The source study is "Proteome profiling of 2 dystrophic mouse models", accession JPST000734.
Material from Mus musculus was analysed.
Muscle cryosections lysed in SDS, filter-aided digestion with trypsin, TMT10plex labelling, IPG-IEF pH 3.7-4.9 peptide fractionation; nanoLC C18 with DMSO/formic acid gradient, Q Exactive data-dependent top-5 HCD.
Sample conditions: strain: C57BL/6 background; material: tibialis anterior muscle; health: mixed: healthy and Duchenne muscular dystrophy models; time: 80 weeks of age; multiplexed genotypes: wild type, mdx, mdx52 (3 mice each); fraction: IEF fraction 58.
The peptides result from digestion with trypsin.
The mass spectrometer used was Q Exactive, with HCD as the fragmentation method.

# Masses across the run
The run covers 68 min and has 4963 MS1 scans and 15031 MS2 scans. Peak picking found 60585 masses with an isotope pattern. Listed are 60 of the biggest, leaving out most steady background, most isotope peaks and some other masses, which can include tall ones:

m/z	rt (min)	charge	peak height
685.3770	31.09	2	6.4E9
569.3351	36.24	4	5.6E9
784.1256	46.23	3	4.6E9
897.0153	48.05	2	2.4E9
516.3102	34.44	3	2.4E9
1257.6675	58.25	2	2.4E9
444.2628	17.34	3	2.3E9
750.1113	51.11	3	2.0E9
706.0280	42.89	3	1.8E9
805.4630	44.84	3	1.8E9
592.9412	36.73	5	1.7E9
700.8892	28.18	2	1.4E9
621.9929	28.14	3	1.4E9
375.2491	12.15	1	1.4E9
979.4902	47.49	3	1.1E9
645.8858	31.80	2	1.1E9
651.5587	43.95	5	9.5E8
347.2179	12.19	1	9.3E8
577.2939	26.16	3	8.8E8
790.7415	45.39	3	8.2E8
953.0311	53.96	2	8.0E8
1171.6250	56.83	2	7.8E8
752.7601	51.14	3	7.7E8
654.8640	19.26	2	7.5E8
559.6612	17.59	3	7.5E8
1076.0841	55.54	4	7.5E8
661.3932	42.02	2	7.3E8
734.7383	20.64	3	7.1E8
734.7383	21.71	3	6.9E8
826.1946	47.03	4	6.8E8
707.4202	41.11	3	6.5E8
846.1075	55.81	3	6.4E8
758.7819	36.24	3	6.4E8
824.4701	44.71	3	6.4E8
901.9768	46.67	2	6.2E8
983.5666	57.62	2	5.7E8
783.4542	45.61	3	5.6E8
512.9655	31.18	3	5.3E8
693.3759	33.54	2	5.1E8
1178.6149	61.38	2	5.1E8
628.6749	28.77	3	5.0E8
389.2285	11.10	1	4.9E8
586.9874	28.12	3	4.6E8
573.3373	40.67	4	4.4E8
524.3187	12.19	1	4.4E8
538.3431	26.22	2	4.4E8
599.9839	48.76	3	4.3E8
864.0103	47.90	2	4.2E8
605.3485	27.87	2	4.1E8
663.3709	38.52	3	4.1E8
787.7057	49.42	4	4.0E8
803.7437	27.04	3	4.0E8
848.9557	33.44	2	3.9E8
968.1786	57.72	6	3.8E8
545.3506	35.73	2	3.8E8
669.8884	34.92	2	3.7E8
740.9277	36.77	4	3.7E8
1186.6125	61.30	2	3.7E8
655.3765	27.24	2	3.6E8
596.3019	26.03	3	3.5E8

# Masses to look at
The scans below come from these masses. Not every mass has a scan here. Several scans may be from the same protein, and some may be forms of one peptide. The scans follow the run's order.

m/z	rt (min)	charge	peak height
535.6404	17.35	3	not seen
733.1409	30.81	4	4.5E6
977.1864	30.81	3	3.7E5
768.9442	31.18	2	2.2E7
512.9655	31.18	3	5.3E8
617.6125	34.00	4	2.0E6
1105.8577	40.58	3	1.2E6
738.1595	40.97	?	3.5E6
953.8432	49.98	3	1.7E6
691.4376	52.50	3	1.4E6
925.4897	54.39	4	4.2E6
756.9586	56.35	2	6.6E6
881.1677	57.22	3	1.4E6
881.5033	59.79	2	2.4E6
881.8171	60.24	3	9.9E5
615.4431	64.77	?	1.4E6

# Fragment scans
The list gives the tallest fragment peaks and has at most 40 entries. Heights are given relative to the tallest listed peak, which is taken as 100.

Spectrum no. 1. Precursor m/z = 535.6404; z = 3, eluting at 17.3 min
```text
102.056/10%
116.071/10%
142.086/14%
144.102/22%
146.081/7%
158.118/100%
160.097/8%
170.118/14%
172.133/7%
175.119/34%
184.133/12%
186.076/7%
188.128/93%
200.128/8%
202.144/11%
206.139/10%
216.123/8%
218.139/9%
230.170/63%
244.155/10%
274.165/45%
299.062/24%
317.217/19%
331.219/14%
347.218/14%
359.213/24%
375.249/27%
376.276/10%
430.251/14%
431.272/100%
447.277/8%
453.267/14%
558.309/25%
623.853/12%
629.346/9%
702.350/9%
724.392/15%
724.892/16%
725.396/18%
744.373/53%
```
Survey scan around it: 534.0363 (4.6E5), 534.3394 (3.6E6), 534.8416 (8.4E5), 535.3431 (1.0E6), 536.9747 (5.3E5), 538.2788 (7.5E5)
Assignment: [TMT6plex]-EAQADVETK[TMT6plex]R
Probability: 99%
Peaks accounted for: {"102.056": "imm E", "175.119": "y1", "230.170": "tag ion", "317.217": "y3++", "331.219": "a1", "359.213": "b1", "430.251": "b2", "431.272": "y5++", "558.309": "b3", "623.853": "y9++", "629.346": "b4", "744.373": "b5"}

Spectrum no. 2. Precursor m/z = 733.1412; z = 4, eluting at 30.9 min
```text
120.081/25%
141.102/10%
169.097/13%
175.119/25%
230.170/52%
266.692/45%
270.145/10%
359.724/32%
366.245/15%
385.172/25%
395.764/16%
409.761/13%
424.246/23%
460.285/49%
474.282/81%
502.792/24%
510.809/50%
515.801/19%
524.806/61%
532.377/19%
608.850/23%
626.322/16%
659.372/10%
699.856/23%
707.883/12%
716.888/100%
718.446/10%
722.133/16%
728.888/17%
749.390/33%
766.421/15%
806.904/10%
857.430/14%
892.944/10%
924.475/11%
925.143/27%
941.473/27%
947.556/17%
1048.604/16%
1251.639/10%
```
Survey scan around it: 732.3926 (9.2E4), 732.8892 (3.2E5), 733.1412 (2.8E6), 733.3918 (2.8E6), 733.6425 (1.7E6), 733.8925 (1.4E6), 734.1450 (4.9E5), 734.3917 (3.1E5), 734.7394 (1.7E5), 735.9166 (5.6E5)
Assignment: [TMT6plex]-K[TMT6plex]GSSETPATDVFSSTEEGEK[TMT6plex]R
Probability: 99%
Peaks accounted for: {"120.081": "imm F", "141.102": "PA-CO internal", "169.097": "PA internal", "175.119": "y1", "230.170": "tag ion", "266.692": "y2++", "270.145": "TPA internal", "359.724": "y4++", "366.245": "b3++", "385.172": "PATD internal", "409.761": "b4++", "424.246": "y5++", "474.282": "b5++", "515.801": "b6-H2O++", "524.806": "b6++", "532.377": "y2", "608.850": "b8++", "626.322": "y9++", "659.372": "b9++", "699.856": "y10++", "707.883": "b10-H2O++", "716.888": "b10++", "718.446": "y4", "728.888": "precursor-NH3++++", "749.390": "y11++", "766.421": "b11++", "806.904": "y12++", "857.430": "y13++", "892.944": "y14++", "941.473": "y15++", "947.556": "b5", "1048.604": "b6", "1251.639": "y9"}

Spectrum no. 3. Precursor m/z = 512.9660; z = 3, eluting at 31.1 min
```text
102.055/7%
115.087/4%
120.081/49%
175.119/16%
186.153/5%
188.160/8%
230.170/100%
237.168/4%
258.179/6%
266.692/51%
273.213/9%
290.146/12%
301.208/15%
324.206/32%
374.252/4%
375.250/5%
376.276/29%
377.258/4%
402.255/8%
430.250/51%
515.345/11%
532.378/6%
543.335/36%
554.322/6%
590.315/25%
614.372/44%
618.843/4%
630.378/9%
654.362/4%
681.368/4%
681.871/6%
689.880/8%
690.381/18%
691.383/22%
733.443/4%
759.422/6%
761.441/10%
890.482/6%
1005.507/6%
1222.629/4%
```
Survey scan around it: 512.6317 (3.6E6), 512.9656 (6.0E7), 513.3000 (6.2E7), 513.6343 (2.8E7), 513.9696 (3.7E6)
Assignment: [TMT6plex]-AEIAFEDRK[TMT6plex]
Probability: 99%
Peaks accounted for: {"102.055": "imm E", "120.081": "imm F", "230.170": "tag ion", "258.179": "y2-NH3++", "266.692": "y2++", "273.213": "a1", "301.208": "b1", "324.206": "y3++", "376.276": "y1", "402.255": "a2", "430.250": "b2", "515.345": "a3", "532.378": "y2", "543.335": "b3", "554.322": "y7++", "614.372": "b4", "618.843": "y8++", "630.378": "y3-NH3", "733.443": "a5", "759.422": "y4-NH3", "761.441": "b5", "890.482": "b6", "1005.507": "b7"}

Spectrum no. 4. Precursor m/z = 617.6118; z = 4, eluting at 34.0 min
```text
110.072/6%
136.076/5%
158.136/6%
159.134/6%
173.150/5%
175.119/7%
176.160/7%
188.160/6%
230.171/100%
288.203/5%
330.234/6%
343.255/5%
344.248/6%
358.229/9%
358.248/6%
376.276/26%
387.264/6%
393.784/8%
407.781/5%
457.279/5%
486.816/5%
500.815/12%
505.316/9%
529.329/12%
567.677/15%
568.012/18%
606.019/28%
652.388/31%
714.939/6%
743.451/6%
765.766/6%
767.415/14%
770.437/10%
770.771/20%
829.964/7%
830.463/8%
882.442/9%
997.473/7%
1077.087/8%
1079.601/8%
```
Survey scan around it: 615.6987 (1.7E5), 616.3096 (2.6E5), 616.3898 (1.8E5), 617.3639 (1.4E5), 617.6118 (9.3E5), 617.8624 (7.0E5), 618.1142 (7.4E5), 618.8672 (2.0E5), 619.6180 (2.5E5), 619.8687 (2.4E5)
Assignment: [TMT6plex]-QK[TMT6plex]VGELK[TMT6plex]DDDFEK[TMT6plex]
Probability: 99%
Peaks accounted for: {"230.171": "tag ion", "330.234": "a1", "358.229": "b1", "358.248": "b2++", "376.276": "y1", "407.781": "b3++", "500.815": "b5++", "505.316": "y2", "529.329": "b8+++", "567.677": "b9+++", "568.012": "b9+++ isotope", "606.019": "b10+++", "652.388": "y3", "767.415": "y4", "882.442": "y5", "997.473": "y6"}

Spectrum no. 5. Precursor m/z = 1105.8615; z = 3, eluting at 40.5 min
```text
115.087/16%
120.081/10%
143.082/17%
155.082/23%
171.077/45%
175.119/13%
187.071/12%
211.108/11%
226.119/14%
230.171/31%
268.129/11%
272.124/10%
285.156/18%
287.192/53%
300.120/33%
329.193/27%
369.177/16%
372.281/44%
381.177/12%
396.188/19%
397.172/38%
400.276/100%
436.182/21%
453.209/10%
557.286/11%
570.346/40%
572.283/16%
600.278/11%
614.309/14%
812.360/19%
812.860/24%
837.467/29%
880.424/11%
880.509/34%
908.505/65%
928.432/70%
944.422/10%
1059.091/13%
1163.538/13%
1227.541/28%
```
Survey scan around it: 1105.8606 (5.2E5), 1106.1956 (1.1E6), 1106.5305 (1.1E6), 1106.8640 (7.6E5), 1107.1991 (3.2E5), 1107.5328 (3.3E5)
Assignment: [TMT6plex]-GLP[Oxidation]GP[Oxidation]PGAP[Oxidation]GPQGFQGPP[Oxidation]GEP[Oxidation]GEP[Oxidation]GGSGPMGPR
Probability: 20%
Competing matches: [TMT6plex]-GLP[Oxidation]GPP[Oxidation]GAP[Oxidation]GPQGFQGP[Oxidation]PGEP[Oxidation]GEP[Oxidation]GGSGPMGPR, probability 20%
The fragments leave the site open.
Peaks accounted for, taking the likeliest candidate: {"120.081": "imm F", "143.082": "P[Oxidation]G-CO internal", "155.082": "PG internal", "171.077": "P[Oxidation]G internal", "175.119": "y1", "187.071": "GE internal", "211.108": "P[Oxidation]P internal", "226.119": "PQ internal", "230.171": "tag ion", "268.129": "GP[Oxidation]P internal", "287.192": "b1", "300.120": "P[Oxidation]GE internal", "329.193": "y3", "372.281": "a2", "381.177": "P[Oxidation]GP[Oxidation]P internal", "396.188": "P[Oxidation]GPQ internal", "397.172": "PP[Oxidation]GE internal", "400.276": "b2", "453.209": "P[Oxidation]GPQG internal", "557.286": "y5", "570.346": "b4", "600.278": "P[Oxidation]GPQGF internal", "614.309": "y6", "812.360": "y17++", "812.860": "y17++ isotope", "837.467": "b7", "880.509": "a8", "908.505": "b8", "928.432": "y10", "1227.541": "y13"}

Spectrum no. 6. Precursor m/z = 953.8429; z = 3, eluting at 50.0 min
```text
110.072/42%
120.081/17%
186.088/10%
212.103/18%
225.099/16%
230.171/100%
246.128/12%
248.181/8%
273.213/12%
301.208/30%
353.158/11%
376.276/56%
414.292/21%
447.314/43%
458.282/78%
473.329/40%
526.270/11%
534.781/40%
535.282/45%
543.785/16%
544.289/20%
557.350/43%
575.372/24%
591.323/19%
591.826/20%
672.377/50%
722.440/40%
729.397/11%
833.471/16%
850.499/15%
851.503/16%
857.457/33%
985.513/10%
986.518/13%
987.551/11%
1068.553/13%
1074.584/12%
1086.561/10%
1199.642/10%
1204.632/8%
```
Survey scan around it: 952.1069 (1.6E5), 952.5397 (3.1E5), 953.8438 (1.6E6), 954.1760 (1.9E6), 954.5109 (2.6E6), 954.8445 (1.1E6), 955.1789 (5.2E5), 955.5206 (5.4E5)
Assignment: [TMT6plex]-K[Succinyl]VDGQQTIIAC[Carbamidomethyl]IESHQFQAK[TMT6plex]
Probability: 90%
Peaks accounted for: {"110.072": "imm H", "120.081": "imm F", "186.088": "GQ internal", "225.099": "SH internal", "230.171": "tag ion", "353.158": "SHQ internal", "376.276": "y1", "447.314": "y2", "458.282": "b1", "534.781": "b7-H2O++", "535.282": "b7-H2O++ isotope", "543.785": "b7++", "544.289": "b7++ isotope", "557.350": "b2", "575.372": "y3", "591.323": "b8-H2O++", "591.826": "b8-H2O++ isotope", "672.377": "b3", "722.440": "y4", "729.397": "b4", "833.471": "y5-NH3", "850.499": "y5", "851.503": "y5 isotope", "857.457": "b5", "985.513": "b6", "986.518": "b6 isotope", "987.551": "y6", "1068.553": "b7-H2O", "1074.584": "y7", "1086.561": "b7", "1199.642": "b8"}

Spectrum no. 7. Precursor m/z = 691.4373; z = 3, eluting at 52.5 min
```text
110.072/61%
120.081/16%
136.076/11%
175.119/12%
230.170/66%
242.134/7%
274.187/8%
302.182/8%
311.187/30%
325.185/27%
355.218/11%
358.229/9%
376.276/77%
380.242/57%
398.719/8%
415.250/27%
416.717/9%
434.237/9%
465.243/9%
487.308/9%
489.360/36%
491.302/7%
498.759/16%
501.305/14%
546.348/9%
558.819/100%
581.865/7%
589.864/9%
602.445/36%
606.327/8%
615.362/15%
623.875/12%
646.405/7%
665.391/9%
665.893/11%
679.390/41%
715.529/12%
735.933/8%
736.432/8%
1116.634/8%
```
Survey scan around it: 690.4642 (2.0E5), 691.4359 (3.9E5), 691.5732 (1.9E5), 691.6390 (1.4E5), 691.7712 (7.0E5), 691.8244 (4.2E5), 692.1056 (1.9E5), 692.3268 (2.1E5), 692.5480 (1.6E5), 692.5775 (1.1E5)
Assignment: [TMT6plex]-GK[TMT6plex]DLEDLQILIK[TMT6plex]
Probability: 99%
Peaks accounted for: {"230.170": "tag ion", "376.276": "y1", "380.242": "b3++", "489.360": "y2", "501.305": "b5++", "558.819": "b6++", "602.445": "y3", "615.362": "b7++", "679.390": "b8++", "715.529": "y4", "735.933": "b9++", "736.432": "b9++ isotope", "1116.634": "b6"}

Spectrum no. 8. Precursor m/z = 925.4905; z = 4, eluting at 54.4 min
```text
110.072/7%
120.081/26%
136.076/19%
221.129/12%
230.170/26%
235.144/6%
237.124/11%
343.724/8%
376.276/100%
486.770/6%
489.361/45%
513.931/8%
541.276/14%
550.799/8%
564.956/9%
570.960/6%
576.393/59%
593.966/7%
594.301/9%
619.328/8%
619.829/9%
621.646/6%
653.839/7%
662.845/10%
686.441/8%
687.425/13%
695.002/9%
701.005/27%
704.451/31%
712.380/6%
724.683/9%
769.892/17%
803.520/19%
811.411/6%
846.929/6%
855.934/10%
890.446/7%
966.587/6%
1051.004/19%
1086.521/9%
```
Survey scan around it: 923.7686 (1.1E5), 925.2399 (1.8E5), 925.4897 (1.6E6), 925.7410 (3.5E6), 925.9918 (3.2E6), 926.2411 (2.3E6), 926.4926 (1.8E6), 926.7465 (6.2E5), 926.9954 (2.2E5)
Assignment: [TMT6plex]-SRQELEQHSVDTASTSDAVTFITYVQSLK[TMT6plex]
Probability: 99%
Peaks accounted for: {"110.072": "imm H", "120.081": "imm F", "136.076": "imm Y", "230.170": "tag ion", "343.724": "y4-H2O++", "376.276": "y1", "486.770": "b6++", "489.361": "y2", "550.799": "b7++", "570.960": "b13+++", "576.393": "y3", "619.328": "b8++", "619.829": "b8++ isotope", "653.839": "b9-H2O++", "662.845": "b9++", "686.441": "y4-H2O", "687.425": "y4-NH3", "701.005": "b17+++", "704.451": "y4", "712.380": "b10++", "724.683": "b18+++", "769.892": "b11++", "803.520": "y5", "811.411": "b12-H2O++", "846.929": "b13-H2O++", "855.934": "b13++", "890.446": "b14-H2O++", "966.587": "y6", "1051.004": "b17++", "1086.521": "b18++"}

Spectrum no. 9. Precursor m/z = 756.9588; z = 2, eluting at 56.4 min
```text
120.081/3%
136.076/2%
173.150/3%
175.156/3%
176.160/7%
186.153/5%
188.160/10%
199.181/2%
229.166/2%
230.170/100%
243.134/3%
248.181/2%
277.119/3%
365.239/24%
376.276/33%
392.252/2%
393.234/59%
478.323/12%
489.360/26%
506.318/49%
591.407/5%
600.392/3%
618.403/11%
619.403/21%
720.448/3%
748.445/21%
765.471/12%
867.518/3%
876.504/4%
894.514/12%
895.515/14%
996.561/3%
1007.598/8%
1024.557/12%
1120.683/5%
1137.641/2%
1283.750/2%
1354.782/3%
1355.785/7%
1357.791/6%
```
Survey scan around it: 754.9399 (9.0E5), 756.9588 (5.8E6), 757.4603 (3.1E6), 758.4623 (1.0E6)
Assignment: [TMT6plex]-YLIEFELK[TMT6plex]
Probability: 99%
Peaks accounted for: {"120.081": "imm F", "136.076": "imm Y", "230.170": "tag ion", "243.134": "IE internal", "277.119": "EF internal", "365.239": "a1", "376.276": "y1", "393.234": "b1", "478.323": "a2", "489.360": "y2", "506.318": "b2", "591.407": "a3", "600.392": "y3-H2O", "618.403": "y3", "619.403": "b3", "720.448": "a4", "748.445": "b4", "765.471": "y4", "867.518": "a5", "876.504": "y5-H2O", "894.514": "y5", "895.515": "b5", "996.561": "a6", "1007.598": "y6", "1024.557": "b6", "1120.683": "y7", "1137.641": "b7"}

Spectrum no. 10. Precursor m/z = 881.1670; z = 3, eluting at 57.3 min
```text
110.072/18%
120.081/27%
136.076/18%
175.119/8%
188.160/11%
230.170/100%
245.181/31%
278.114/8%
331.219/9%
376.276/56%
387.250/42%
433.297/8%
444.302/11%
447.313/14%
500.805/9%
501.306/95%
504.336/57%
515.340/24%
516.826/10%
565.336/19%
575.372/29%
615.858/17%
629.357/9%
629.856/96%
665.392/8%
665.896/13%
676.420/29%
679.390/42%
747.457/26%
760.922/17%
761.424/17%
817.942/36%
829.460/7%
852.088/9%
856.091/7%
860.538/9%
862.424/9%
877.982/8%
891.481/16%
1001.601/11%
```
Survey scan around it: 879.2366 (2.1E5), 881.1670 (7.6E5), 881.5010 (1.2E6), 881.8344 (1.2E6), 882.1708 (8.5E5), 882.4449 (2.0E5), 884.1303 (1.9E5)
Assignment: [TMT6plex]-AK[TMT6plex]DIN[Deamidated]QEVYNFLATAGAK[TMT6plex]
Probability: 98%
Peaks accounted for: {"120.081": "imm F", "136.076": "imm Y", "230.170": "tag ion", "278.114": "YN internal", "376.276": "y1", "387.250": "b3++", "447.313": "y2", "501.306": "b5++", "504.336": "y3", "565.336": "b6++", "575.372": "y4", "629.856": "b7++", "676.420": "y5", "679.390": "b8++", "747.457": "y6", "760.922": "b9++", "761.424": "b9++ isotope", "817.942": "b10++", "860.538": "y7", "891.481": "b11++", "1001.601": "b5"}

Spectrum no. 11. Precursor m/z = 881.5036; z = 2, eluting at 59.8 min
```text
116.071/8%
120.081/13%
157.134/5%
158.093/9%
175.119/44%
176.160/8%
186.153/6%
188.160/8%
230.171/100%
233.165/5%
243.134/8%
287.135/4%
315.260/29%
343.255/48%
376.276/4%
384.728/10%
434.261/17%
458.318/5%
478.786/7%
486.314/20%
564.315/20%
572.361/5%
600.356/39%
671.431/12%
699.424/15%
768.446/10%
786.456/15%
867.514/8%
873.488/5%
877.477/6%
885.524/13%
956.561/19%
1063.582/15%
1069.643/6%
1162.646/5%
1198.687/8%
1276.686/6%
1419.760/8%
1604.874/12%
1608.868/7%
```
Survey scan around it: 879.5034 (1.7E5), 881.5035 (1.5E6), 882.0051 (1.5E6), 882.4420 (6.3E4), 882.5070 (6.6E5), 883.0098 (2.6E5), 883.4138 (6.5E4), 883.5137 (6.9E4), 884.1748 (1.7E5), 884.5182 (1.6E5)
Assignment: [TMT6plex]-LE[Methyl]NVSVALEFLER
Probability: 90%
Peaks accounted for: {"120.081": "imm F", "158.093": "y1-NH3", "175.119": "y1", "230.171": "tag ion", "243.134": "LE internal", "287.135": "y2-NH3", "315.260": "a1", "343.255": "b1", "458.318": "a2", "486.314": "b2", "564.315": "y4", "572.361": "a3", "600.356": "b3", "671.431": "a4", "699.424": "b4", "768.446": "b5-H2O", "786.456": "b5", "867.514": "b6-H2O", "877.477": "y7", "885.524": "b6", "956.561": "b7", "1063.582": "y9", "1069.643": "b8", "1162.646": "y10", "1198.687": "b9", "1276.686": "y11", "1419.760": "y12"}

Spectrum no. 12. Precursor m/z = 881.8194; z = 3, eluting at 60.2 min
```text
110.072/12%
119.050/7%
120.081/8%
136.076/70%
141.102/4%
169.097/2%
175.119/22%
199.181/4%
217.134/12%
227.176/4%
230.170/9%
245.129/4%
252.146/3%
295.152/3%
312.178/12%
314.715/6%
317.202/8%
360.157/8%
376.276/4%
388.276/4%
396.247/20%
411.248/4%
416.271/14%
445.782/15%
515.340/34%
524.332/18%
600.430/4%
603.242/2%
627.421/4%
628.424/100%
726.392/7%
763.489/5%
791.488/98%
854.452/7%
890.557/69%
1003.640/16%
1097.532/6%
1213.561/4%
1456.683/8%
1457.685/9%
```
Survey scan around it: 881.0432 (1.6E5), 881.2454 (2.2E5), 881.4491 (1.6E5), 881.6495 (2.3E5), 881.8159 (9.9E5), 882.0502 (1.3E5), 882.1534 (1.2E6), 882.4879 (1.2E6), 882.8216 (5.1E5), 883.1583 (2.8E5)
Assignment: [TMT6plex]-SVVLYVILAPFDNEQSDLVHR
Probability: 99%
Peaks accounted for: {"110.072": "imm H", "120.081": "imm F", "136.076": "imm Y", "141.102": "AP-CO internal", "169.097": "AP internal", "175.119": "y1", "199.181": "IL-CO internal", "217.134": "PF-CO internal", "227.176": "IL internal", "230.170": "tag ion", "245.129": "PF internal", "295.152": "y2-NH3", "312.178": "y2", "317.202": "b1", "360.157": "PFD internal", "388.276": "a2", "411.248": "y3", "416.271": "b2", "515.340": "b3", "524.332": "y4", "600.430": "a4", "603.242": "PFDNE internal", "628.424": "b4", "726.392": "y6", "763.489": "a5", "791.488": "b5", "854.452": "y7", "890.557": "b6", "1003.640": "b7", "1097.532": "y9", "1456.683": "y12", "1457.685": "y12 isotope"}

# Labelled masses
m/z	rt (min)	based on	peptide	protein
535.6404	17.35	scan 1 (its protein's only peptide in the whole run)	[TMT6plex]-EAQADVETK[TMT6plex]R	Plcb3 (rests on one peptide)
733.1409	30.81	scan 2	[TMT6plex]-K[TMT6plex]GSSETPATDVFSSTEEGEK[TMT6plex]R	Psmd12
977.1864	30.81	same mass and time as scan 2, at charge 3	[TMT6plex]-K[TMT6plex]GSSETPATDVFSSTEEGEK[TMT6plex]R	Psmd12
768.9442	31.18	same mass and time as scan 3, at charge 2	[TMT6plex]-AEIAFEDRK[TMT6plex]	Flnc
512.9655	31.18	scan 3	[TMT6plex]-AEIAFEDRK[TMT6plex]	Flnc
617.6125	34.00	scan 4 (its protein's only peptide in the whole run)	[TMT6plex]-QK[TMT6plex]VGELK[TMT6plex]DDDFEK[TMT6plex]	Map2k1 (rests on one peptide)
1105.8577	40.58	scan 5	[TMT6plex]-GLP[Oxidation]GP[Oxidation]PGAP[Oxidation]GPQGFQGPP[Oxidation]GEP[Oxidation]GEP[Oxidation]GGSGPMGPR (only a guess)	Col1a1, if the peptide is right
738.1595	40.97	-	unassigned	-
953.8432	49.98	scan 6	[TMT6plex]-K[Succinyl]VDGQQTIIAC[Carbamidomethyl]IESHQFQAK[TMT6plex]	Capza2
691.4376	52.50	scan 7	[TMT6plex]-GK[TMT6plex]DLEDLQILIK[TMT6plex]	Aco2
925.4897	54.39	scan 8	[TMT6plex]-SRQELEQHSVDTASTSDAVTFITYVQSLK[TMT6plex]	Dync1h1
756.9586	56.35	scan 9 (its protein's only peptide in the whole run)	[TMT6plex]-YLIEFELK[TMT6plex]	Gapvd1 (rests on one peptide)
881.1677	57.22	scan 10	[TMT6plex]-AK[TMT6plex]DIN[Deamidated]QEVYNFLATAGAK[TMT6plex]	Aco2
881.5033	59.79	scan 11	[TMT6plex]-LE[Methyl]NVSVALEFLER	Flnc
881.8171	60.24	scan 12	[TMT6plex]-SVVLYVILAPFDNEQSDLVHR	Psmd12
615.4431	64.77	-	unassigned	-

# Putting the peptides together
- Scans 2 and 12: 2 peptides of 26S proteasome non-ATPase regulatory subunit 12 (Psmd12, Q9D8W5). These scans cover residues 269-289 and 330-350 of its 456 residues.
- Scans 3 and 11: 2 peptides of Filamin-C (Flnc, Q8VHX6). These scans cover residues 98-110 and 2358-2366 of its 2726 residues.
- Scans 7 and 10: 2 peptides of Aconitate hydratase, mitochondrial (Aco2, Q99KI0). These scans cover residues 143-160 and 576-587 of its 780 residues.